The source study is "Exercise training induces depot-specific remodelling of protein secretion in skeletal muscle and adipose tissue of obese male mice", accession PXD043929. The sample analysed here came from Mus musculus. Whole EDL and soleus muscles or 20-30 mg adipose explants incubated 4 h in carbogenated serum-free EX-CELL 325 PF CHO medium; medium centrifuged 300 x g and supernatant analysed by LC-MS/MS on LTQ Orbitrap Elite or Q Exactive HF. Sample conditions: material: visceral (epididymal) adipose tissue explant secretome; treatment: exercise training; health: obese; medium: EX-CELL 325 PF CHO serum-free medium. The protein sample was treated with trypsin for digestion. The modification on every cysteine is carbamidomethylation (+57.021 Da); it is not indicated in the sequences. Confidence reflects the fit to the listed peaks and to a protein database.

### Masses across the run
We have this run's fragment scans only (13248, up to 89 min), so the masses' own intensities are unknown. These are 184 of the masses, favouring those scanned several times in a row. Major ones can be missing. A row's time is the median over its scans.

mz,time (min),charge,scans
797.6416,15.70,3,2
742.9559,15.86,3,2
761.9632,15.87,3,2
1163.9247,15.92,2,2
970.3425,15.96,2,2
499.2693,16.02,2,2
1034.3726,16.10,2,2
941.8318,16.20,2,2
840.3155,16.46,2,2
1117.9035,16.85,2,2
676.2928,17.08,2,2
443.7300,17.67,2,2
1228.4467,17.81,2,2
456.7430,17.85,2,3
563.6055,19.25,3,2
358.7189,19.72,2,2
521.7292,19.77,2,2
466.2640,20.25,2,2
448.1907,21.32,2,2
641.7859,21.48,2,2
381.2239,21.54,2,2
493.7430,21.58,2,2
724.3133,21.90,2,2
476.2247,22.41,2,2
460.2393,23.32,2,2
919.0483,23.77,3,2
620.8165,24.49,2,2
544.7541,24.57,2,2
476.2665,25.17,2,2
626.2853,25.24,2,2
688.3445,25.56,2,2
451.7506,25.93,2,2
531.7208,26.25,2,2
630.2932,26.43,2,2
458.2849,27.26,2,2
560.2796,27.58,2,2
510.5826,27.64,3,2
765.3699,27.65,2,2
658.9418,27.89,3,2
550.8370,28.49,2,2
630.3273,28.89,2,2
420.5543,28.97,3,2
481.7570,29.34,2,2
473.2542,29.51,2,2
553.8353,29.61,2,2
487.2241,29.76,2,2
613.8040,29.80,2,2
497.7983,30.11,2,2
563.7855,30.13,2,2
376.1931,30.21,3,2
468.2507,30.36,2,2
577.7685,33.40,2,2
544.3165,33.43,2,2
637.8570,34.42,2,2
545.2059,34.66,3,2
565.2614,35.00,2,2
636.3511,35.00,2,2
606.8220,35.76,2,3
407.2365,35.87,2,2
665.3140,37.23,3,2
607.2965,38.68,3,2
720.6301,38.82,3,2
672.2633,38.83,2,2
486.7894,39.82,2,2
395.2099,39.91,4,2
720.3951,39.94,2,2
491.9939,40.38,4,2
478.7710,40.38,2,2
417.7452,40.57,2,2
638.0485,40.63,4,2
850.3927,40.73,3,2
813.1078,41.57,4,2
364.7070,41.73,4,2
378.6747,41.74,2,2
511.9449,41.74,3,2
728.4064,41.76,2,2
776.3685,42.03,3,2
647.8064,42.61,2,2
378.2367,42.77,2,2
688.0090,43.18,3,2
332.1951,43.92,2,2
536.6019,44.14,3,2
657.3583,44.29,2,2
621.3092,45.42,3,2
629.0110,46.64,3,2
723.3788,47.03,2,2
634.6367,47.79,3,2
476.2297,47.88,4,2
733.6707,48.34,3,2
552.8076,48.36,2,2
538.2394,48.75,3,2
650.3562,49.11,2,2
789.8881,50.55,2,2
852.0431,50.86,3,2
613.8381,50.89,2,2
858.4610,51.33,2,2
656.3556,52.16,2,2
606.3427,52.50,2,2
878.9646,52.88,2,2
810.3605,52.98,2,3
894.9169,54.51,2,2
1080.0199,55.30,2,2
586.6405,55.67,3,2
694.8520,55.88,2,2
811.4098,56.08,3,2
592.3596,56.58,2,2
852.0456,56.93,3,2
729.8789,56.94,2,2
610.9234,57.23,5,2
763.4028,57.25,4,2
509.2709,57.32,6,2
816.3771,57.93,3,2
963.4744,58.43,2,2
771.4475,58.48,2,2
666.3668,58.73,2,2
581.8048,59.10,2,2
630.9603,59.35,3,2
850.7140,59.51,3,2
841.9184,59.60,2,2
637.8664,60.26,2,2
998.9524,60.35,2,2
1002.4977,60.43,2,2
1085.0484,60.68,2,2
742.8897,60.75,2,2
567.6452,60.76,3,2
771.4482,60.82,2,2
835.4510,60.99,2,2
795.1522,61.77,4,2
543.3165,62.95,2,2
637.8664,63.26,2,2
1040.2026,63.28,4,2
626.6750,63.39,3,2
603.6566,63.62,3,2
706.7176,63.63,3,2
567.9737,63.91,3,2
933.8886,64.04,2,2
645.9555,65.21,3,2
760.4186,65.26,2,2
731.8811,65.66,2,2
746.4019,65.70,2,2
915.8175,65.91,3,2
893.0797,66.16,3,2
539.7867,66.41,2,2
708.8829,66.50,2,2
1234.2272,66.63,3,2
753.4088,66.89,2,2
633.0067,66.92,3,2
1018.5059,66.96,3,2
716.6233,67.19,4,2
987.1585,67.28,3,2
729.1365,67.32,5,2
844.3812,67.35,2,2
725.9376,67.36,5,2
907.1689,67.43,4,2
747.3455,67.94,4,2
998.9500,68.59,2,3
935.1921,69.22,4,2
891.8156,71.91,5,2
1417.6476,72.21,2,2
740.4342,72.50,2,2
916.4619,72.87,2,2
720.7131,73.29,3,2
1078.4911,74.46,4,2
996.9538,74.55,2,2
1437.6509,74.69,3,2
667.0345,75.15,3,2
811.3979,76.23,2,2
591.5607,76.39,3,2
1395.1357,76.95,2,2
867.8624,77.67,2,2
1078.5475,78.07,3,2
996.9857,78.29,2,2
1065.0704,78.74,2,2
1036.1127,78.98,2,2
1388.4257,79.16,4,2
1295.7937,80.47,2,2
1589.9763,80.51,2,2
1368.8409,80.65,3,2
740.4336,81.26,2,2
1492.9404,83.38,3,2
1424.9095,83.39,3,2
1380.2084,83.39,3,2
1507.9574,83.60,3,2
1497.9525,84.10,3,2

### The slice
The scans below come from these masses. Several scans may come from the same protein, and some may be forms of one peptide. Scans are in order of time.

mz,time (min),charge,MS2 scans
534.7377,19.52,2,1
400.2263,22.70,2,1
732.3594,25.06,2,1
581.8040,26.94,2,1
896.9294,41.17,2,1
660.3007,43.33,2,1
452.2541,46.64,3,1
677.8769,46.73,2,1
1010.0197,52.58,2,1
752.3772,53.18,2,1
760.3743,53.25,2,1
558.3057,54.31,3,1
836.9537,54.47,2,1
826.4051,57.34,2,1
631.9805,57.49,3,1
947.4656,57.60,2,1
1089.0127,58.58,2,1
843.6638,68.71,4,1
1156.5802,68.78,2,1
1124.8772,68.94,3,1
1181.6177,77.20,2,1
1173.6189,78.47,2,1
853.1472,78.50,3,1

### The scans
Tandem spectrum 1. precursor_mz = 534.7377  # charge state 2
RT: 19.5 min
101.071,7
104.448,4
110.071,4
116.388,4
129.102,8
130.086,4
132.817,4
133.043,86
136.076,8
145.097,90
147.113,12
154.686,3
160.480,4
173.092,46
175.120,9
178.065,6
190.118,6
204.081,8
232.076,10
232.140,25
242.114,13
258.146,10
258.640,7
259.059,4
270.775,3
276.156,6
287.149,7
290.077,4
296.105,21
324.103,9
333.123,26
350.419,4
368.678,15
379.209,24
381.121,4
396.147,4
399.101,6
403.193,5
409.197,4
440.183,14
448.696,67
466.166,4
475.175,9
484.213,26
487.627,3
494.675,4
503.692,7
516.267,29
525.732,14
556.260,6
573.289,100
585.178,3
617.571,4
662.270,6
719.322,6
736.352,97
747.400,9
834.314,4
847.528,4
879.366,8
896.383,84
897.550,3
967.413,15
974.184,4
Proposed peptide: TACYGHFGR [almost certain, 99%]
Protein: S-adenosylmethionine synthase isoform type-1 (Mat1a, Q91X83)
Fragment matches: [(175.120, "y1"), (232.140, "y2"), (379.209, "y3"), (516.267, "y4"), (258.640, "y4++"), (573.289, "y5"), (287.149, "y5++"), (736.352, "y6"), (368.678, "y6++"), (896.383, "y7"), (448.696, "y7++"), (967.413, "y8"), (484.213, "y8++"), (173.092, "b2"), (333.123, "b3"), (556.260, "y5-NH3"), (719.322, "y6-NH3"), (440.183, "y7-NH3++"), (145.097, "a2"), (525.732, "prec-H2O++"), (204.081, "internal AC-CO"), (232.076, "internal AC"), (296.105, "internal CY-CO"), (324.103, "internal CY"), (381.121, "internal CYG"), (110.071, "H immonium"), (133.043, "C(cam) immonium"), (136.076, "Y immonium")]

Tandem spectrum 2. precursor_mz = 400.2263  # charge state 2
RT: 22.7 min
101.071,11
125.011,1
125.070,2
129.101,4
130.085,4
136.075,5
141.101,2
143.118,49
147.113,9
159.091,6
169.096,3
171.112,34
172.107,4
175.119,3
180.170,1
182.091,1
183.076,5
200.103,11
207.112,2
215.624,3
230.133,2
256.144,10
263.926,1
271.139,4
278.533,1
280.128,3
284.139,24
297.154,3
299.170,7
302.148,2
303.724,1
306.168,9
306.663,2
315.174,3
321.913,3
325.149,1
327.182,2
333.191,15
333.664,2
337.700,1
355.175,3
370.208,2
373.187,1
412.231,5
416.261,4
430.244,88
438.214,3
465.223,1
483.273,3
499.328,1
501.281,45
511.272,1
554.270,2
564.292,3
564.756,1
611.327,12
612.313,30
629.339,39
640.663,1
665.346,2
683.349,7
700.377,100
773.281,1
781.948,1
Proposed peptide: VAQAPWK [almost certain, 99%]
Protein: Carbamoyl-phosphate synthase [ammonia], mitochondrial (Cps1, Q8C196)
Fragment matches: [(147.113, "y1"), (333.191, "y2"), (430.244, "y3"), (501.281, "y4"), (629.339, "y5"), (315.174, "y5++"), (700.377, "y6"), (171.112, "b2"), (299.170, "b3"), (370.208, "b4"), (129.101, "y1-H2O"), (130.085, "y1-NH3"), (412.231, "y3-H2O"), (483.273, "y4-H2O"), (612.313, "y5-NH3"), (306.663, "y5-NH3++"), (683.349, "y6-NH3"), (143.118, "a2"), (141.101, "internal AP-CO"), (169.096, "internal AP"), (172.107, "internal AQ-CO"), (200.103, "internal AQ"), (256.144, "internal PW-CO"), (271.139, "internal AQA"), (284.139, "internal PW"), (297.154, "internal QAP"), (355.175, "internal APW"), (101.071, "Q immonium"), (159.091, "W immonium")]

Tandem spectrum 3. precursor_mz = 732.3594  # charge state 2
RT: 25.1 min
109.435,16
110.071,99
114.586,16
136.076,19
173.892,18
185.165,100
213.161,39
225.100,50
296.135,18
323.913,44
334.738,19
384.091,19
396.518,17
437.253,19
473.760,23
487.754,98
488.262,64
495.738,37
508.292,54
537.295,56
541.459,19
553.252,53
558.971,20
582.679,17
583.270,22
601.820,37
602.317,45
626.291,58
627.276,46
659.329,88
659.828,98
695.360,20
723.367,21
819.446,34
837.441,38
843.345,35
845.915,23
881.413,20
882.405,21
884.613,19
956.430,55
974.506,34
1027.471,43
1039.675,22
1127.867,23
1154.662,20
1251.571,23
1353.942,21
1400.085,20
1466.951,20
Proposed peptide: VISHAISEHVEDAG [almost certain, 99%]
Protein: Carbamoyl-phosphate synthase [ammonia], mitochondrial (Cps1, Q8C196)
Fragment matches: [(627.276, "y6"), (843.345, "y8"), (956.430, "y9"), (1027.471, "y10"), (1251.571, "y12"), (626.291, "y12++"), (213.161, "b2"), (437.253, "b4"), (508.292, "b5"), (837.441, "b8"), (974.506, "b9"), (487.754, "b9++"), (537.295, "b10++"), (601.820, "b11++"), (659.329, "b12++"), (819.446, "b8-H2O"), (185.165, "a2"), (723.367, "prec-H2O++"), (225.100, "internal SH"), (296.135, "internal SHA"), (110.071, "H immonium"), (602.317, "b11++ 13C"), (659.828, "b12++ 13C")]

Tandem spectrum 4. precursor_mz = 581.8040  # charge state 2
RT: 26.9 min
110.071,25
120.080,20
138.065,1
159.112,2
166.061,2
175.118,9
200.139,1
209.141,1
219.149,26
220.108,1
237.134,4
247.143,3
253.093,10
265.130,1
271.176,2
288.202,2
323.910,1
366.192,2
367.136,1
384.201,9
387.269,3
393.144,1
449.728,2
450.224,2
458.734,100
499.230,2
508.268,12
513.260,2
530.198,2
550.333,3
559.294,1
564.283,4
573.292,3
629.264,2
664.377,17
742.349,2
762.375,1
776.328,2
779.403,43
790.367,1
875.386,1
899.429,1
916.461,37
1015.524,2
Proposed peptide: FVHDNYVIR [almost certain, 99%]
Protein: Carbamoyl-phosphate synthase [ammonia], mitochondrial (Cps1, Q8C196)
Fragment matches: [(175.118, "y1"), (288.202, "y2"), (387.269, "y3"), (550.333, "y4"), (664.377, "y5"), (779.403, "y6"), (916.461, "y7"), (458.734, "y7++"), (1015.524, "y8"), (508.268, "y8++"), (247.143, "b2"), (384.201, "b3"), (499.230, "b4"), (776.328, "b6"), (271.176, "y2-NH3"), (762.375, "y6-NH3"), (899.429, "y7-NH3"), (449.728, "y7-H2O++"), (450.224, "y7-NH3++"), (366.192, "b3-H2O"), (219.149, "a2"), (573.292, "prec-NH3++"), (209.141, "internal VH-CO"), (237.134, "internal VH"), (253.093, "internal HD"), (367.136, "internal HDN"), (530.198, "internal HDNY"), (110.071, "H immonium"), (120.080, "F immonium")]

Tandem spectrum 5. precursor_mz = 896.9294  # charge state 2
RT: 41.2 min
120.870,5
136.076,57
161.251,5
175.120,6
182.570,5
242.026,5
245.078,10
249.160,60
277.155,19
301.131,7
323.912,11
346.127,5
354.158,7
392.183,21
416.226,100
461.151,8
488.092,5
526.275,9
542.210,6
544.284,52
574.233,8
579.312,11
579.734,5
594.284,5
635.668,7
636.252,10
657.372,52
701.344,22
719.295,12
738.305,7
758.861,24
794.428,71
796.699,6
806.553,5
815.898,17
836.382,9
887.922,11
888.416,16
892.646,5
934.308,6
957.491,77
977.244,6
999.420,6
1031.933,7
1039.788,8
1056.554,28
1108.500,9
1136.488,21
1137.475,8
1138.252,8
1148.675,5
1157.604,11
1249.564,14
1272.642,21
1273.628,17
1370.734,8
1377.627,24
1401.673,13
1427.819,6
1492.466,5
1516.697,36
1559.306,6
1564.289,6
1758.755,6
Proposed peptide: YLDEDTVYHLQPSGR [almost certain, 99%]
Protein: S-adenosylmethionine synthase isoform type-1 (Mat1a, Q91X83)
Fragment matches: [(175.120, "y1"), (416.226, "y4"), (544.284, "y5"), (657.372, "y6"), (794.428, "y7"), (957.491, "y8"), (1056.554, "y9"), (1157.604, "y10"), (579.312, "y10++"), (1272.642, "y11"), (1401.673, "y12"), (701.344, "y12++"), (1516.697, "y13"), (758.861, "y13++"), (277.155, "b2"), (392.183, "b3"), (636.252, "b5"), (836.382, "b7"), (999.420, "b8"), (1136.488, "b9"), (1249.564, "b10"), (1377.627, "b11"), (526.275, "y5-H2O"), (719.295, "b6-H2O"), (249.160, "a2"), (1108.500, "a9"), (887.922, "prec-H2O++"), (888.416, "prec-NH3++"), (245.078, "internal DE"), (301.131, "internal YH"), (346.127, "internal EDT"), (461.151, "internal DEDT"), (136.076, "Y immonium")]

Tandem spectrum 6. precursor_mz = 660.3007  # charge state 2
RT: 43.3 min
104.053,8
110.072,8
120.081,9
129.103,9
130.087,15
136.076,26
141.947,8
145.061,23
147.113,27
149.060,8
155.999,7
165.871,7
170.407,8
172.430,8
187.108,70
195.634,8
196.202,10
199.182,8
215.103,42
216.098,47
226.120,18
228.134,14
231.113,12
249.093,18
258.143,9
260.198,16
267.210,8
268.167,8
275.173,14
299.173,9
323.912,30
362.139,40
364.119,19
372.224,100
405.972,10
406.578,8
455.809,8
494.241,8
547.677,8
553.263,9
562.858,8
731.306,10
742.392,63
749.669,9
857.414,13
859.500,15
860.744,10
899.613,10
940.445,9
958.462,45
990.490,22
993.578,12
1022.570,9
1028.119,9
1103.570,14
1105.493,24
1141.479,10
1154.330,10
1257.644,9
Proposed peptide: DVM(ox)TDPSWPQK [almost certain, 99%]
Protein: Collagen alpha-1(XV) chain (Col15a1, O35206)
Fragment matches: [(147.113, "y1"), (275.173, "y2"), (372.224, "y3"), (742.392, "y6"), (857.414, "y7"), (958.462, "y8"), (1105.493, "y9"), (553.263, "y9++"), (215.103, "b2"), (362.139, "b3"), (129.103, "y1-H2O"), (130.087, "y1-NH3"), (258.143, "y2-NH3"), (940.445, "y8-H2O"), (187.108, "a2"), (226.120, "internal PQ"), (249.093, "internal M(ox)T"), (364.119, "internal M(ox)TD"), (104.053, "M immonium")]

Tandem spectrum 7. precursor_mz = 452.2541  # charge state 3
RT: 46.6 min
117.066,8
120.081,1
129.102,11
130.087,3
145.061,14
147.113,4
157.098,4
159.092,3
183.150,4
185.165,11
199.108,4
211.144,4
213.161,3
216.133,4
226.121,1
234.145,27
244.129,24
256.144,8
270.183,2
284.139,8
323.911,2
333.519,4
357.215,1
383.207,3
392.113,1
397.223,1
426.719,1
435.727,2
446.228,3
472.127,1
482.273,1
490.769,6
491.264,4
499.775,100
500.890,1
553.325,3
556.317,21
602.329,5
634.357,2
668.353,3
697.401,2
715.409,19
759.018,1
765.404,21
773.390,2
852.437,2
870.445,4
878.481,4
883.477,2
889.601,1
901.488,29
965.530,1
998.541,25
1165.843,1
Proposed peptide: SGVLPWLRPDSK [almost certain, 99%]
Protein: S-adenosylmethionine synthase isoform type-1 (Mat1a, Q91X83)
Fragment matches: [(147.113, "y1"), (234.145, "y2"), (446.228, "y4"), (602.329, "y5"), (715.409, "y6"), (901.488, "y7"), (998.541, "y8"), (499.775, "y8++"), (556.317, "y9++"), (634.357, "y11++"), (145.061, "b2"), (244.129, "b3"), (357.215, "b4"), (129.102, "y1-H2O"), (130.087, "y1-NH3"), (697.401, "y6-H2O"), (883.477, "y7-H2O"), (490.769, "y8-H2O++"), (491.264, "y8-NH3++"), (226.121, "b3-H2O"), (117.066, "a2"), (216.133, "a3"), (157.098, "internal GV"), (183.150, "internal LP-CO"), (185.165, "internal VL-CO"), (211.144, "internal LP"), (213.161, "internal VL"), (256.144, "internal PW-CO"), (270.183, "internal GVL"), (284.139, "internal PW"), (397.223, "internal LPW"), (482.273, "internal LRPD"), (553.325, "internal PWLR"), (765.404, "internal PWLRPD"), (159.092, "W immonium")]

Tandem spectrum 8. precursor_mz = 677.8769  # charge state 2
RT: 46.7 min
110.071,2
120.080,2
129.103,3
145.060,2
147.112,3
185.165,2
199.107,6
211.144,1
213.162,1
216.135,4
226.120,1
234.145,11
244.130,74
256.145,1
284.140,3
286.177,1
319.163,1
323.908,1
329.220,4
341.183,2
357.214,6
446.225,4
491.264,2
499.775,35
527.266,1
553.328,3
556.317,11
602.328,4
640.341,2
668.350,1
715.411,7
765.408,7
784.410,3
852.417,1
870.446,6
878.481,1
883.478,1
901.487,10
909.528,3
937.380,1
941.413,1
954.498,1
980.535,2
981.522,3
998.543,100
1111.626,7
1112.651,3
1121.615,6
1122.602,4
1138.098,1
The same neutral mass as scan 7, in a different charge state and at about the same time. Recurring here: that scan's y2, y4, y5, y6, y7, y8, y8++ and y9++.
Proposed peptide: SGVLPWLRPDSK [almost certain, 99%]
Protein: S-adenosylmethionine synthase isoform type-1 (Mat1a, Q91X83)
Fragment matches: [(147.112, "y1"), (234.145, "y2"), (446.225, "y4"), (602.328, "y5"), (715.411, "y6"), (901.487, "y7"), (998.543, "y8"), (499.775, "y8++"), (1111.626, "y9"), (556.317, "y9++"), (145.060, "b2"), (244.130, "b3"), (357.214, "b4"), (640.341, "b6"), (909.528, "b8"), (1121.615, "b10"), (129.103, "y1-H2O"), (883.478, "y7-H2O"), (980.535, "y8-H2O"), (981.522, "y8-NH3"), (491.264, "y8-NH3++"), (226.120, "b3-H2O"), (216.135, "a3"), (329.220, "a4"), (185.165, "internal VL-CO"), (211.144, "internal LP"), (213.162, "internal VL"), (256.145, "internal PW-CO"), (284.140, "internal PW"), (553.328, "internal PWLR"), (765.408, "internal PWLRPD")]

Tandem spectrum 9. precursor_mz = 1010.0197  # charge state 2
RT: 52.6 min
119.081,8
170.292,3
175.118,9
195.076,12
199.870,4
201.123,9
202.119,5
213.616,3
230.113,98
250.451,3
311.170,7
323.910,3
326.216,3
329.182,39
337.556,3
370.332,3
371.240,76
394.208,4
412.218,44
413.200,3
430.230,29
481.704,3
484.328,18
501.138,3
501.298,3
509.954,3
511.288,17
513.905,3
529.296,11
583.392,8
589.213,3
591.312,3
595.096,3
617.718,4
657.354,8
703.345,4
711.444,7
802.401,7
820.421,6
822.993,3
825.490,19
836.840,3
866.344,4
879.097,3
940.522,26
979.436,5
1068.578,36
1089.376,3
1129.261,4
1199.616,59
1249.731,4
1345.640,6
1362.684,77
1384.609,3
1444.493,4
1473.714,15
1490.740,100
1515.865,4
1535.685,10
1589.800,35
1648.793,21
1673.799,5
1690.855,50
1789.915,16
Proposed peptide: TQVTVQYMQDNGAVIPVR [almost certain, 99%]
Protein: S-adenosylmethionine synthase isoform type-1 (Mat1a, Q91X83)
Fragment matches: [(175.118, "y1"), (371.240, "y3"), (484.328, "y4"), (583.392, "y5"), (711.444, "y7"), (825.490, "y8"), (940.522, "y9"), (1068.578, "y10"), (1199.616, "y11"), (1362.684, "y12"), (1490.740, "y13"), (1589.800, "y14"), (1690.855, "y15"), (1789.915, "y16"), (230.113, "b2"), (329.182, "b3"), (430.230, "b4"), (529.296, "b5"), (657.354, "b6"), (820.421, "b7"), (1648.793, "b15"), (591.312, "y11-H2O++"), (1345.640, "y12-NH3"), (1473.714, "y13-NH3"), (311.170, "b3-H2O"), (412.218, "b4-H2O"), (413.200, "b4-NH3"), (511.288, "b5-H2O"), (802.401, "b7-H2O"), (202.119, "a2"), (201.123, "internal VT")]

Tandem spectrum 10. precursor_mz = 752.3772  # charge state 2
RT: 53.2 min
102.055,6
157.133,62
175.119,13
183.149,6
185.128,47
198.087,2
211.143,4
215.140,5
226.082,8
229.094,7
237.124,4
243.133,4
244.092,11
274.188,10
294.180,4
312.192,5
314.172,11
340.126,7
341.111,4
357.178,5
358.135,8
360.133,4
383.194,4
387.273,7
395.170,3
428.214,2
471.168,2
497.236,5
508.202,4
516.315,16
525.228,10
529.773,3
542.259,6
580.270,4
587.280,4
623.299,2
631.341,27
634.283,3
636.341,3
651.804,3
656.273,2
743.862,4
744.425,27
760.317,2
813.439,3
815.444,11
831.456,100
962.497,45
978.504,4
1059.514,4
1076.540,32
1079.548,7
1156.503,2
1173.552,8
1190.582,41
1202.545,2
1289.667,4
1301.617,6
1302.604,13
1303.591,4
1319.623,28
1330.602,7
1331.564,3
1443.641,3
Proposed peptide: ALENNMSLDEIVR [almost certain, 99%]
Protein: Carbamoyl-phosphate synthase [ammonia], mitochondrial (Cps1, Q8C196)
Fragment matches: [(175.119, "y1"), (274.188, "y2"), (387.273, "y3"), (516.315, "y4"), (631.341, "y5"), (744.425, "y6"), (831.456, "y7"), (962.497, "y8"), (1076.540, "y9"), (1190.582, "y10"), (1319.623, "y11"), (185.128, "b2"), (314.172, "b3"), (428.214, "b4"), (542.259, "b5"), (813.439, "y7-H2O"), (1059.514, "y9-NH3"), (529.773, "y9-H2O++"), (1173.552, "y10-NH3"), (587.280, "y10-NH3++"), (1301.617, "y11-H2O"), (1302.604, "y11-NH3"), (651.804, "y11-NH3++"), (525.228, "b5-NH3"), (656.273, "b6-NH3"), (157.133, "a2"), (743.862, "prec-NH3++"), (215.140, "internal LE-CO"), (226.082, "internal EN-H2O"), (229.094, "internal NN"), (243.133, "internal LE"), (244.092, "internal EN"), (340.126, "internal ENN-H2O"), (357.178, "internal LEN"), (358.135, "internal ENN"), (360.133, "internal NNM"), (102.055, "E immonium")]

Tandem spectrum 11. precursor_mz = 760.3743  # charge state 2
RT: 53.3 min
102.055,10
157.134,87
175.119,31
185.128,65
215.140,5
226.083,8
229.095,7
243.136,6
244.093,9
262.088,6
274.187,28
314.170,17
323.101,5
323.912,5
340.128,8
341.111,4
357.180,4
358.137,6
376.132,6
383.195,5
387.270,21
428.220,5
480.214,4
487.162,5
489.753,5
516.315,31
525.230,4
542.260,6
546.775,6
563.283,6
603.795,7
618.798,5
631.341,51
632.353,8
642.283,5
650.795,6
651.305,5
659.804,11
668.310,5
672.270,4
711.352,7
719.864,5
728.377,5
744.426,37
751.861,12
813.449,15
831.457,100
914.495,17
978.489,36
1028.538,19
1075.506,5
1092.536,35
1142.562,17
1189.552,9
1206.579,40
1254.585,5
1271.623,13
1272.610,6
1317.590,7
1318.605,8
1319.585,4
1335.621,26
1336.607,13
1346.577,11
Compared with scan 10, the neutral mass is about 15.99 Da heavier. Shared peaks include that scan's b5, y1, y2, y3, y4, y5, y6 and y7. Moved by the same mass: scan 10's y8 to 978.489, y9 to 1092.536, y10 to 1206.579, y11 to 1335.621.
Proposed peptide: ALENNM(ox)SLDEIVR [almost certain, 99%]
Protein: Carbamoyl-phosphate synthase [ammonia], mitochondrial (Cps1, Q8C196)
Fragment matches: [(175.119, "y1"), (274.187, "y2"), (387.270, "y3"), (516.315, "y4"), (631.341, "y5"), (744.426, "y6"), (831.457, "y7"), (978.489, "y8"), (489.753, "y8++"), (1092.536, "y9"), (546.775, "y9++"), (1206.579, "y10"), (603.795, "y10++"), (1335.621, "y11"), (668.310, "y11++"), (185.128, "b2"), (314.170, "b3"), (428.220, "b4"), (542.260, "b5"), (813.449, "y7-H2O"), (914.495, "y8-CH4SO"), (1028.538, "y9-CH4SO"), (1075.506, "y9-NH3"), (1189.552, "y10-NH3"), (1271.623, "y11-CH4SO"), (1318.605, "y11-NH3"), (659.804, "y11-NH3++"), (525.230, "b5-NH3"), (672.270, "b6-NH3"), (157.134, "a2"), (728.377, "prec-CH4SO++"), (751.861, "prec-NH3++"), (215.140, "internal LE-CO"), (226.083, "internal EN-H2O"), (229.095, "internal NN"), (243.136, "internal LE"), (244.093, "internal EN"), (262.088, "internal NM(ox)"), (340.128, "internal ENN-H2O"), (357.180, "internal LEN"), (358.137, "internal ENN"), (376.132, "internal NNM(ox)"), (102.055, "E immonium")]

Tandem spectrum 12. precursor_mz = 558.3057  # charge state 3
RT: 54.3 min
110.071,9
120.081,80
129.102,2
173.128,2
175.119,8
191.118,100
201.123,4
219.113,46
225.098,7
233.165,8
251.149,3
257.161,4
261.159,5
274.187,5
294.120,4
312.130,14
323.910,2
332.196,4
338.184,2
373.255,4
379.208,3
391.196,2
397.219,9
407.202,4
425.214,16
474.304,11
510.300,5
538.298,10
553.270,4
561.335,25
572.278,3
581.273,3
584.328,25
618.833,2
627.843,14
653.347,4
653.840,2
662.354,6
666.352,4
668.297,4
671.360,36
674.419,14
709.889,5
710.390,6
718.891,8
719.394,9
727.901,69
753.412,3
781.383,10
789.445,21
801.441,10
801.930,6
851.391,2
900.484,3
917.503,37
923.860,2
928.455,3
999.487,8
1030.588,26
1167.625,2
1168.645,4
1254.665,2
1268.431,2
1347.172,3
Proposed peptide: AFLSSHLQDLSTVVR [almost certain, 99%]
Protein: Collagen alpha-1(XV) chain (Col15a1, O35206)
Fragment matches: [(175.119, "y1"), (274.187, "y2"), (373.255, "y3"), (474.304, "y4"), (561.335, "y5"), (674.419, "y6"), (789.445, "y7"), (917.503, "y8"), (1030.588, "y9"), (584.328, "y10++"), (627.843, "y11++"), (671.360, "y12++"), (727.901, "y13++"), (801.441, "y14++"), (219.113, "b2"), (332.196, "b3"), (999.487, "b9"), (257.161, "y2-NH3"), (900.484, "y8-NH3"), (618.833, "y11-H2O++"), (662.354, "y12-H2O++"), (718.891, "y13-H2O++"), (719.394, "y13-NH3++"), (191.118, "a2"), (173.128, "internal LS-CO"), (201.123, "internal LS"), (225.098, "internal SH"), (233.165, "internal FL-CO"), (251.149, "internal HL"), (261.159, "internal FL"), (294.120, "internal SSH-H2O"), (312.130, "internal SSH"), (338.184, "internal SHL"), (379.208, "internal HLQ"), (425.214, "internal LSSH"), (110.071, "H immonium"), (120.081, "F immonium")]

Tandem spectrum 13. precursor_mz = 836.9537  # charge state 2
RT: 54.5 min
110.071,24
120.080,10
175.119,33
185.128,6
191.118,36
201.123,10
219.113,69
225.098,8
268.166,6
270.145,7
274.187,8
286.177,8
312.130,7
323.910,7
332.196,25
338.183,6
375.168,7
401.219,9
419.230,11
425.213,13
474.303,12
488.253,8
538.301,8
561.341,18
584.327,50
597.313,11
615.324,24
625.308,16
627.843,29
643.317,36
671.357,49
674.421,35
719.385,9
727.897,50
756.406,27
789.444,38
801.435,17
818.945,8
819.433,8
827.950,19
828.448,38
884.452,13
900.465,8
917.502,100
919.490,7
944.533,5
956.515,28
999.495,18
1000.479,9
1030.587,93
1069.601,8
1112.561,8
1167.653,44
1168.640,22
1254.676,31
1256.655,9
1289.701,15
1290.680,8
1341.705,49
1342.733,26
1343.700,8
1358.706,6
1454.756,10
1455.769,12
The same neutral mass as scan 12, at another charge and at about the same time. The peaks in common include that scan's y7, y8, y9, y10++, y11++, y12++, y13++ and y14++.
Proposed peptide: AFLSSHLQDLSTVVR [almost certain, 99%]
Protein: Collagen alpha-1(XV) chain (Col15a1, O35206)
Fragment matches: [(175.119, "y1"), (274.187, "y2"), (474.303, "y4"), (561.341, "y5"), (674.421, "y6"), (789.444, "y7"), (917.502, "y8"), (1030.587, "y9"), (1167.653, "y10"), (584.327, "y10++"), (1254.676, "y11"), (627.843, "y11++"), (1341.705, "y12"), (671.357, "y12++"), (727.897, "y13++"), (801.435, "y14++"), (219.113, "b2"), (332.196, "b3"), (419.230, "b4"), (643.317, "b6"), (756.406, "b7"), (884.452, "b8"), (999.495, "b9"), (1112.561, "b10"), (900.465, "y8-NH3"), (719.385, "y13-NH3++"), (401.219, "b4-H2O"), (488.253, "b5-H2O"), (625.308, "b6-H2O"), (191.118, "a2"), (615.324, "a6"), (827.950, "prec-H2O++"), (828.448, "prec-NH3++"), (201.123, "internal LS"), (225.098, "internal SH"), (312.130, "internal SSH"), (338.183, "internal SHL"), (425.213, "internal LSSH"), (110.071, "H immonium"), (120.080, "F immonium")]

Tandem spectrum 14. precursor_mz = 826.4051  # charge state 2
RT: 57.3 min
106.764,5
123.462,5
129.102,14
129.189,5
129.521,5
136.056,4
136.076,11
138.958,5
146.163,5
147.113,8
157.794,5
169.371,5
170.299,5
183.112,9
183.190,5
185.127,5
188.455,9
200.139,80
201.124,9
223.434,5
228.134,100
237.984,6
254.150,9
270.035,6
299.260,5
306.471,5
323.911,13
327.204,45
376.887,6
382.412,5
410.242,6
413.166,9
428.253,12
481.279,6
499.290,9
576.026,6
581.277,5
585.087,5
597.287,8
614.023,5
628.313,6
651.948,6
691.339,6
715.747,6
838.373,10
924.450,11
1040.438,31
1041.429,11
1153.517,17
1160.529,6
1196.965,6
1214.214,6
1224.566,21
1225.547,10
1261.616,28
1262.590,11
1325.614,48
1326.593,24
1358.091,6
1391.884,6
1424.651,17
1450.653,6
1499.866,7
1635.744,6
Proposed peptide: NLVTALSDM(ox)GDMLQK [more likely than not, 80%] / NLVTALSDMGDM(ox)LQK [less likely, 20%]
The fragments leave the site open.
Protein: Collagen alpha-1(XV) chain (Col15a1, O35206)
Fragment matches for the leading candidate: [(147.113, "y1"), (691.339, "y6"), (838.373, "y7"), (1040.438, "y9"), (1153.517, "y10"), (1224.566, "y11"), (1325.614, "y12"), (1424.651, "y13"), (228.134, "b2"), (327.204, "b3"), (428.253, "b4"), (499.290, "b5"), (129.102, "y1-H2O"), (1261.616, "y12-CH4SO"), (410.242, "b4-H2O"), (481.279, "b5-H2O"), (200.139, "a2"), (183.112, "internal VT-H2O"), (185.127, "internal AL"), (201.124, "internal VT")]

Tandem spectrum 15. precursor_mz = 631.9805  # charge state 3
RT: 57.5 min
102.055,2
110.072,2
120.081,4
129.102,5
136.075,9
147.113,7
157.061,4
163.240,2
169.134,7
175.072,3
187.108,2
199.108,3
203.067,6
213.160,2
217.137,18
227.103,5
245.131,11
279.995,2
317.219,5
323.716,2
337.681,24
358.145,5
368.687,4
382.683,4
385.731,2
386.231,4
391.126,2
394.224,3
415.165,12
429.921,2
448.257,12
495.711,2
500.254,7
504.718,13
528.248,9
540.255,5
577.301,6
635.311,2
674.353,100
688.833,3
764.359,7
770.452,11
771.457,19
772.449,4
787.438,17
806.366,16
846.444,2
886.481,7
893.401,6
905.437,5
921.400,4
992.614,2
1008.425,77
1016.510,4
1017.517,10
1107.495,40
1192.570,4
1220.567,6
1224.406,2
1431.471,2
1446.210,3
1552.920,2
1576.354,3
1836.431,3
Proposed peptide: SDYRLEEDVLPEMGIK [almost certain, 99%]
Protein: Serine (or cysteine) peptidase inhibitor, clade A, member 3K (Serpina3k, A0A0R4J0I1)
Fragment matches: [(147.113, "y1"), (317.219, "y3"), (448.257, "y4"), (577.301, "y5"), (674.353, "y6"), (337.681, "y6++"), (787.438, "y7"), (394.224, "y7++"), (846.444, "y14++"), (203.067, "b2"), (635.311, "b5"), (764.359, "b6"), (382.683, "b6++"), (893.401, "b7"), (1008.425, "b8"), (504.718, "b8++"), (1107.495, "b9"), (1220.567, "b10"), (129.102, "y1-H2O"), (495.711, "b8-H2O++"), (175.072, "a2"), (199.108, "internal PE-CO"), (213.160, "internal VL"), (227.103, "internal PE"), (358.145, "internal PEM"), (415.165, "internal PEMG"), (528.248, "internal PEMGI"), (102.055, "E immonium"), (136.075, "Y immonium")]

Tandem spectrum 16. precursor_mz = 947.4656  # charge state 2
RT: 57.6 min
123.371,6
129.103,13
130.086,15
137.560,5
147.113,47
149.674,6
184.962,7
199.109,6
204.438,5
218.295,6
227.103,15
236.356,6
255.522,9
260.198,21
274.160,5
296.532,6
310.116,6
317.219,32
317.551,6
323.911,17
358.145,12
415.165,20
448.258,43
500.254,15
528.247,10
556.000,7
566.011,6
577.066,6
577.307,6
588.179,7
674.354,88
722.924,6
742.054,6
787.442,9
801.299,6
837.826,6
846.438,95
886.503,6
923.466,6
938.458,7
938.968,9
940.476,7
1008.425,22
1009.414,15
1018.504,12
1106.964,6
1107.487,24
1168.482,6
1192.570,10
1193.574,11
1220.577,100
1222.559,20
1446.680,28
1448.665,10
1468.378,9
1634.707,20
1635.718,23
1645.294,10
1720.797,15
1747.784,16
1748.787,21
The same neutral mass as scan 15, at another charge and at about the same time. Shared peaks include that scan's b10, y1, y3, y4, y5, y6, y7 and y14++.
Proposed peptide: SDYRLEEDVLPEMGIK [almost certain, 99%]
Protein: Serine (or cysteine) peptidase inhibitor, clade A, member 3K (Serpina3k, A0A0R4J0I1)
Fragment matches: [(147.113, "y1"), (260.198, "y2"), (317.219, "y3"), (448.258, "y4"), (577.307, "y5"), (674.354, "y6"), (787.442, "y7"), (886.503, "y8"), (846.438, "y14++"), (1008.425, "b8"), (1107.487, "b9"), (1220.577, "b10"), (1446.680, "b12"), (129.103, "y1-H2O"), (130.086, "y1-NH3"), (938.458, "prec-H2O++"), (938.968, "prec-NH3++"), (199.109, "internal PE-CO"), (227.103, "internal PE"), (358.145, "internal PEM"), (415.165, "internal PEMG"), (528.247, "internal PEMGI")]

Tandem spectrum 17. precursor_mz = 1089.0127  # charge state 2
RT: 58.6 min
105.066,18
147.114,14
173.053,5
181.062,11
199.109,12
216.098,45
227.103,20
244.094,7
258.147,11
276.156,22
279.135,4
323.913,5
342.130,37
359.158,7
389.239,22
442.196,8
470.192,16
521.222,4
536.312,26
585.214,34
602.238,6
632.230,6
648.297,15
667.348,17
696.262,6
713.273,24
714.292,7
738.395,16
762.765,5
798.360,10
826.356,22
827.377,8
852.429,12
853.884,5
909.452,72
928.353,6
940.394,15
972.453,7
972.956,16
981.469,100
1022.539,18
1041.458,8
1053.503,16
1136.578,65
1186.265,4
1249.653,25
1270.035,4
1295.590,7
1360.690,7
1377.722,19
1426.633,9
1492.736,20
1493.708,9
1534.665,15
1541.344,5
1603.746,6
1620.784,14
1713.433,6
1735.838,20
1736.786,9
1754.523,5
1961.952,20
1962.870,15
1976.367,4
Proposed peptide: SQPEDQDQINIGNAMFIEK [almost certain, 99%]
Protein: Serine (or cysteine) peptidase inhibitor, clade A, member 3K (Serpina3k, A0A0R4J0I1) (or a close relative)
Fragment matches: [(147.114, "y1"), (276.156, "y2"), (389.239, "y3"), (536.312, "y4"), (667.348, "y5"), (738.395, "y6"), (852.429, "y7"), (909.452, "y8"), (1022.539, "y9"), (1136.578, "y10"), (1249.653, "y11"), (1377.722, "y12"), (1492.736, "y13"), (1620.784, "y14"), (1735.838, "y15"), (1961.952, "y17"), (981.469, "y17++"), (216.098, "b2"), (442.196, "b4"), (928.353, "b8"), (1041.458, "b9"), (258.147, "y2-H2O"), (1360.690, "y12-NH3"), (972.453, "y17-H2O++"), (972.956, "y17-NH3++"), (199.109, "internal PE-CO"), (227.103, "internal PE"), (244.094, "internal DQ"), (342.130, "internal PED"), (470.192, "internal QPED"), (585.214, "internal PEDQD"), (713.273, "internal PEDQDQ")]

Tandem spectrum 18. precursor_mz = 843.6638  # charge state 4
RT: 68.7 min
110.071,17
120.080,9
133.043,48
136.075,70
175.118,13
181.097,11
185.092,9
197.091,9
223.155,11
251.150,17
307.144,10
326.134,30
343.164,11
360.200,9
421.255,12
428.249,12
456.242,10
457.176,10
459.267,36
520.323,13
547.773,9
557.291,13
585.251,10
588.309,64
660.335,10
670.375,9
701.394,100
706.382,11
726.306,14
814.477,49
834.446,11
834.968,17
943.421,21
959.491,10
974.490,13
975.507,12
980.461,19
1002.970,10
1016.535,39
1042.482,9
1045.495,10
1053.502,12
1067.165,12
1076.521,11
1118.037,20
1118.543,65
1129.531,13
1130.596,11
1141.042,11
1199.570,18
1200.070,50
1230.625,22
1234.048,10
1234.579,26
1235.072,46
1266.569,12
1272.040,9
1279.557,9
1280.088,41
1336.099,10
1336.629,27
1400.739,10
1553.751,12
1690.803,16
Proposed peptide: HLGIVGECNIQFALHPTSMEYCIIEVNAR [almost certain, 99%]
Protein: Carbamoyl-phosphate synthase [ammonia], mitochondrial (Cps1, Q8C196)
Fragment matches: [(175.118, "y1"), (360.200, "y3"), (459.267, "y4"), (588.309, "y5"), (701.394, "y6"), (814.477, "y7"), (251.150, "b2"), (421.255, "b4"), (520.323, "b5"), (706.382, "b7"), (980.461, "b9"), (1118.037, "b20++"), (1199.570, "b21++"), (1076.521, "b10-NH3"), (223.155, "a2"), (343.164, "internal EVN"), (456.242, "internal IEVN"), (110.071, "H immonium"), (120.080, "F immonium"), (133.043, "C(cam) immonium"), (136.075, "Y immonium"), (1200.070, "b21++ 13C")]

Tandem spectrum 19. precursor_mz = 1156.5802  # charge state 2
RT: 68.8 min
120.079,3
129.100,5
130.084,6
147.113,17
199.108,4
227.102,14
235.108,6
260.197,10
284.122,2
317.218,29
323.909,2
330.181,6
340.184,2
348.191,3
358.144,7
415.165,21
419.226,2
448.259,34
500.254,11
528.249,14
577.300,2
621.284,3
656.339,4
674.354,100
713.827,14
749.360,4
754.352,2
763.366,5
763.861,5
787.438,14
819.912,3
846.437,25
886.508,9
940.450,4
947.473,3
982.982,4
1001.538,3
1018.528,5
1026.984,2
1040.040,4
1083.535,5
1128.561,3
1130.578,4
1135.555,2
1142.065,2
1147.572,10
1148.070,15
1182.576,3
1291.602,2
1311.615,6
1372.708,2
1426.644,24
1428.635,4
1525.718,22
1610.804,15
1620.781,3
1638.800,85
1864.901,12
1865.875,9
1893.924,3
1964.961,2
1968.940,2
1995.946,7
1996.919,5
Compared with scan 15, this peptide measures about 418.23 Da heavier. Recurring here: scan 15's y1, y3, y4, y5, y6, y7 and y14++. Shifted by that mass, divided by the ion's charge: scan 15's b2 to 621.284 (b6 here), b6 to 1182.576 (b10 here), b7 to 1311.615 (b11 here), b8 to 1426.644 (b12 here), b8++ to 713.827 (b12++ here).
Proposed peptide: FSIASDYRLEEDVLPEMGIK [almost certain, 99%]
Protein: Serine (or cysteine) peptidase inhibitor, clade A, member 3K (Serpina3k, A0A0R4J0I1)
Fragment matches: [(147.113, "y1"), (260.197, "y2"), (317.218, "y3"), (448.259, "y4"), (577.300, "y5"), (674.354, "y6"), (787.438, "y7"), (886.508, "y8"), (1001.538, "y9"), (1130.578, "y10"), (1372.708, "y12"), (846.437, "y14++"), (1893.924, "y16"), (947.473, "y16++"), (1964.961, "y17"), (982.982, "y17++"), (235.108, "b2"), (348.191, "b3"), (419.226, "b4"), (621.284, "b6"), (940.450, "b8"), (1182.576, "b10"), (1311.615, "b11"), (1426.644, "b12"), (713.827, "b12++"), (1525.718, "b13"), (763.366, "b13++"), (1638.800, "b14"), (819.912, "b14++"), (1864.901, "b16"), (1995.946, "b17"), (1026.984, "b18++"), (1083.535, "b19++"), (130.084, "y1-NH3"), (656.339, "y6-H2O"), (330.181, "b3-H2O"), (754.352, "b13-H2O++"), (1620.781, "b14-H2O"), (1610.804, "a14"), (1147.572, "prec-H2O++"), (1148.070, "prec-NH3++"), (199.108, "internal PE-CO"), (227.102, "internal PE"), (340.184, "internal LPE"), (358.144, "internal PEM"), (415.165, "internal PEMG"), (528.249, "internal PEMGI"), (120.079, "F immonium"), (763.861, "b13++ 13C")]

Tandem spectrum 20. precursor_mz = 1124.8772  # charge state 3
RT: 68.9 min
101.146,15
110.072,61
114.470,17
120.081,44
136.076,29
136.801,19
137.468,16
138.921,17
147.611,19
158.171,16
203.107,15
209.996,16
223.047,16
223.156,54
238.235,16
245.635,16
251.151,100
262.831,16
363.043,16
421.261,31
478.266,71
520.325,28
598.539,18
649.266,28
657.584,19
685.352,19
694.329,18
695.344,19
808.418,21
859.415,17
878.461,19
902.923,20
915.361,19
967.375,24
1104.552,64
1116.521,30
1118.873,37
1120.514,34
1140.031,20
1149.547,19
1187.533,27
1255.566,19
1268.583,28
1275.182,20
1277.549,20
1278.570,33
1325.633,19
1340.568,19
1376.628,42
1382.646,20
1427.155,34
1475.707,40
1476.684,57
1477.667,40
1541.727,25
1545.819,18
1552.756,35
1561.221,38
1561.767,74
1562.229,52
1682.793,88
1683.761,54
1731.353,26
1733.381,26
Proposed peptide: HLGIVGECN(deam)IQFALHPTSMEYCIIEVNAR [less likely, 15%] / HLGIVGECNIQ(deam)FALHPTSMEYCIIEVNAR [less likely, 5%] / HLGIVGECNIQFALHPTSMEYCIIEVN(deam)AR [less likely, 5%]
The fragments leave the site open.
Protein: Carbamoyl-phosphate synthase [ammonia], mitochondrial (Cps1, Q8C196), if the peptide is right
Fragment matches for the leading candidate: [(1682.793, "y14"), (1427.155, "y24++"), (1476.684, "y25++"), (1561.767, "y27++"), (251.151, "b2"), (421.261, "b4"), (520.325, "b5"), (1325.633, "y22-NH3++"), (1552.756, "y27-H2O++"), (223.156, "a2"), (1118.873, "prec-H2O+++"), (110.072, "H immonium"), (120.081, "F immonium"), (136.076, "Y immonium")]

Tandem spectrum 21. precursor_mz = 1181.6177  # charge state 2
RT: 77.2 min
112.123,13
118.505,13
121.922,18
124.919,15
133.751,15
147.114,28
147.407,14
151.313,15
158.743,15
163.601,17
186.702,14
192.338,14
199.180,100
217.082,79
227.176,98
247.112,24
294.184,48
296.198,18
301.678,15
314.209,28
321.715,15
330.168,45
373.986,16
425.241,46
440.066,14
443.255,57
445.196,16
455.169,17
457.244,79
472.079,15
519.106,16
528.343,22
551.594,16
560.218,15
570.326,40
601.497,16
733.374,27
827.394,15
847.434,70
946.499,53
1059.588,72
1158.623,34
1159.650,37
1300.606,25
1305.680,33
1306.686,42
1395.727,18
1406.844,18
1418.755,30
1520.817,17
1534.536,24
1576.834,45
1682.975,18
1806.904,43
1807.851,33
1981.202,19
Proposed peptide: LISELDDGTLM(ox)VLVNYIYFK [almost certain, 99%]
Protein: Serine (or cysteine) peptidase inhibitor, clade A, member 3K (Serpina3k, A0A0R4J0I1)
Fragment matches: [(147.114, "y1"), (294.184, "y2"), (457.244, "y3"), (570.326, "y4"), (847.434, "y6"), (946.499, "y7"), (1059.588, "y8"), (1305.680, "y10"), (1418.755, "y11"), (1576.834, "y13"), (1806.904, "y15"), (227.176, "b2"), (314.209, "b3"), (443.255, "b4"), (296.198, "b3-H2O"), (425.241, "b4-H2O"), (199.180, "a2"), (217.082, "internal SE"), (247.112, "internal M(ox)V"), (330.168, "internal ISE"), (445.196, "internal SELD"), (1306.686, "y10 13C")]

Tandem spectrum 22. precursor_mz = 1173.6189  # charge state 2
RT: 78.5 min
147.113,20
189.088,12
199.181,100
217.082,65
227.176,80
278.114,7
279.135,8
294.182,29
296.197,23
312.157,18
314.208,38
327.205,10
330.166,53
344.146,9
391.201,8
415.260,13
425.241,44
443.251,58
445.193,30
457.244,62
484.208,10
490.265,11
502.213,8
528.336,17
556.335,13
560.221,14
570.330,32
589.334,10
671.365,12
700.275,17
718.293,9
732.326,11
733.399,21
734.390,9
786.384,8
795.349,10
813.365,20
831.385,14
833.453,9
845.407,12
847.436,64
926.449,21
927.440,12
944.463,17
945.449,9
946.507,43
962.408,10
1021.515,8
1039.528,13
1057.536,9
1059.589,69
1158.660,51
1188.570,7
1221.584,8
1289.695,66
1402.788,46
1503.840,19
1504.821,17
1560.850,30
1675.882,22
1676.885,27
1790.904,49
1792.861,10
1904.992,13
Relative to scan 21, this peptide measures about 16.00 Da lighter. Recurring here: scan 21's b4, y1, y2, y3, y4, y6, y7 and y8. Moved by the same mass: scan 21's y10 to 1289.695, y11 to 1402.788, y13 to 1560.850, y15 to 1790.904.
Proposed peptide: LISELDDGTLMVLVNYIYFK [almost certain, 99%]
Protein: Serine (or cysteine) peptidase inhibitor, clade A, member 3K (Serpina3k, A0A0R4J0I1)
Fragment matches: [(147.113, "y1"), (294.182, "y2"), (457.244, "y3"), (570.330, "y4"), (733.399, "y5"), (847.436, "y6"), (946.507, "y7"), (1059.589, "y8"), (1158.660, "y9"), (1289.695, "y10"), (1402.788, "y11"), (1503.840, "y12"), (1560.850, "y13"), (1675.882, "y14"), (1790.904, "y15"), (227.176, "b2"), (314.208, "b3"), (443.251, "b4"), (556.335, "b5"), (671.365, "b6"), (786.384, "b7"), (944.463, "b9"), (1057.536, "b10"), (296.197, "b3-H2O"), (425.241, "b4-H2O"), (926.449, "b9-H2O"), (1039.528, "b10-H2O"), (199.181, "a2"), (189.088, "internal SE-CO"), (217.082, "internal SE"), (278.114, "internal NY"), (312.157, "internal ISE-H2O"), (327.205, "internal LVN"), (330.166, "internal ISE"), (344.146, "internal LDD"), (391.201, "internal NYI"), (445.193, "internal SELD"), (490.265, "internal LVNY"), (1676.885, "y14 13C")]

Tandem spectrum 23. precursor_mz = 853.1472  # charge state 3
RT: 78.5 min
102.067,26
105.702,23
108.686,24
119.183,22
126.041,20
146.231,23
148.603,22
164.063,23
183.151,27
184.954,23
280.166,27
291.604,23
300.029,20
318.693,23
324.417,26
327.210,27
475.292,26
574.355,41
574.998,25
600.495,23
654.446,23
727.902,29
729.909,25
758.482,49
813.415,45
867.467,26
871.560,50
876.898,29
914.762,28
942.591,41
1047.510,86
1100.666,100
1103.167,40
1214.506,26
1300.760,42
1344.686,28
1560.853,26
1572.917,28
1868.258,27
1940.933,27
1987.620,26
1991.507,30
Proposed peptide: N(deam)QDKNIVFSPLSISAALALVSLGAK [about even, 50%] / NQDKN(deam)IVFSPLSISAALALVSLGAK [less likely, 35%] / NQ(deam)DKNIVFSPLSISAALALVSLGAK [less likely, 5%]
The fragments leave the site open.
Protein: Serine (or cysteine) peptidase inhibitor, clade A, member 3K (Serpina3k, A0A0R4J0I1)
Fragment matches for the leading candidate: [(475.292, "y5"), (574.355, "y6"), (758.482, "y8"), (871.560, "y9"), (942.591, "y10"), (1100.666, "y12"), (1300.760, "y14"), (813.415, "b7"), (1047.510, "b9"), (1344.686, "b12")]

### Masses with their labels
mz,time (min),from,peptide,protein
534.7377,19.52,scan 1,TACYGHFGR,Mat1a
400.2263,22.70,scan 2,VAQAPWK,Cps1
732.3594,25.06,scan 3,VISHAISEHVEDAG,Cps1
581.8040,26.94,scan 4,FVHDNYVIR,Cps1
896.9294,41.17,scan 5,YLDEDTVYHLQPSGR,Mat1a
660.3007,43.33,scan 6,DVM(ox)TDPSWPQK,Col15a1
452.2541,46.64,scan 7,SGVLPWLRPDSK,Mat1a
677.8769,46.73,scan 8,SGVLPWLRPDSK,Mat1a
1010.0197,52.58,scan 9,TQVTVQYMQDNGAVIPVR,Mat1a
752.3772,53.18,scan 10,ALENNMSLDEIVR,Cps1
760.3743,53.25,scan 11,ALENNM(ox)SLDEIVR,Cps1
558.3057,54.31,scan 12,AFLSSHLQDLSTVVR,Col15a1
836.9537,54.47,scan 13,AFLSSHLQDLSTVVR,Col15a1
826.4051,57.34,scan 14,NLVTALSDM(ox)GDMLQK (site uncertain),Col15a1
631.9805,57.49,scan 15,SDYRLEEDVLPEMGIK,Serpina3k
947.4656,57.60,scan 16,SDYRLEEDVLPEMGIK,Serpina3k
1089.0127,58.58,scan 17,SQPEDQDQINIGNAMFIEK,Serpina3k (or a close relative)
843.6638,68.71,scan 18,HLGIVGECNIQFALHPTSMEYCIIEVNAR,Cps1
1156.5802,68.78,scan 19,FSIASDYRLEEDVLPEMGIK,Serpina3k
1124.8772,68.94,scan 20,HLGIVGECN(deam)IQFALHPTSMEYCIIEVNAR (only a guess),"Cps1, if the peptide is right"
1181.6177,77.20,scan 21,LISELDDGTLM(ox)VLVNYIYFK,Serpina3k
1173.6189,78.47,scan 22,LISELDDGTLMVLVNYIYFK,Serpina3k
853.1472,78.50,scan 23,N(deam)QDKNIVFSPLSISAALALVSLGAK (site uncertain),Serpina3k

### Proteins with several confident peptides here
- Scans 1, 5, 7, 8 and 9: 4 peptides of S-adenosylmethionine synthase isoform type-1 (Mat1a, Q91X83). These scans cover residues 171-200, 236-250 and 375-383 of its 396 residues.
- Scans 2, 3, 4, 10, 11 and 18: 5 peptides of Carbamoyl-phosphate synthase [ammonia], mitochondrial (Cps1, Q8C196). These scans cover residues 690-718, 857-869, 1101-1107, 1187-1200 and 1445-1453 of its 1500 residues. Scan 20 may belong here too.
- Scans 6, 12, 13 and 14: 3 peptides of Collagen alpha-1(XV) chain (Col15a1, O35206). These scans cover residues 1112-1126, 1231-1245 and 1290-1300 of its 1367 residues.
- Scans 15, 16, 17, 19, 21, 22 and 23: 5 peptides of Serine (or cysteine) peptidase inhibitor, clade A, member 3K (Serpina3k, A0A0R4J0I1). These scans cover residues 67-91, 126-144, 194-213 and 315-334 of its 418 residues. 1 of the peptides could also come from a close relative.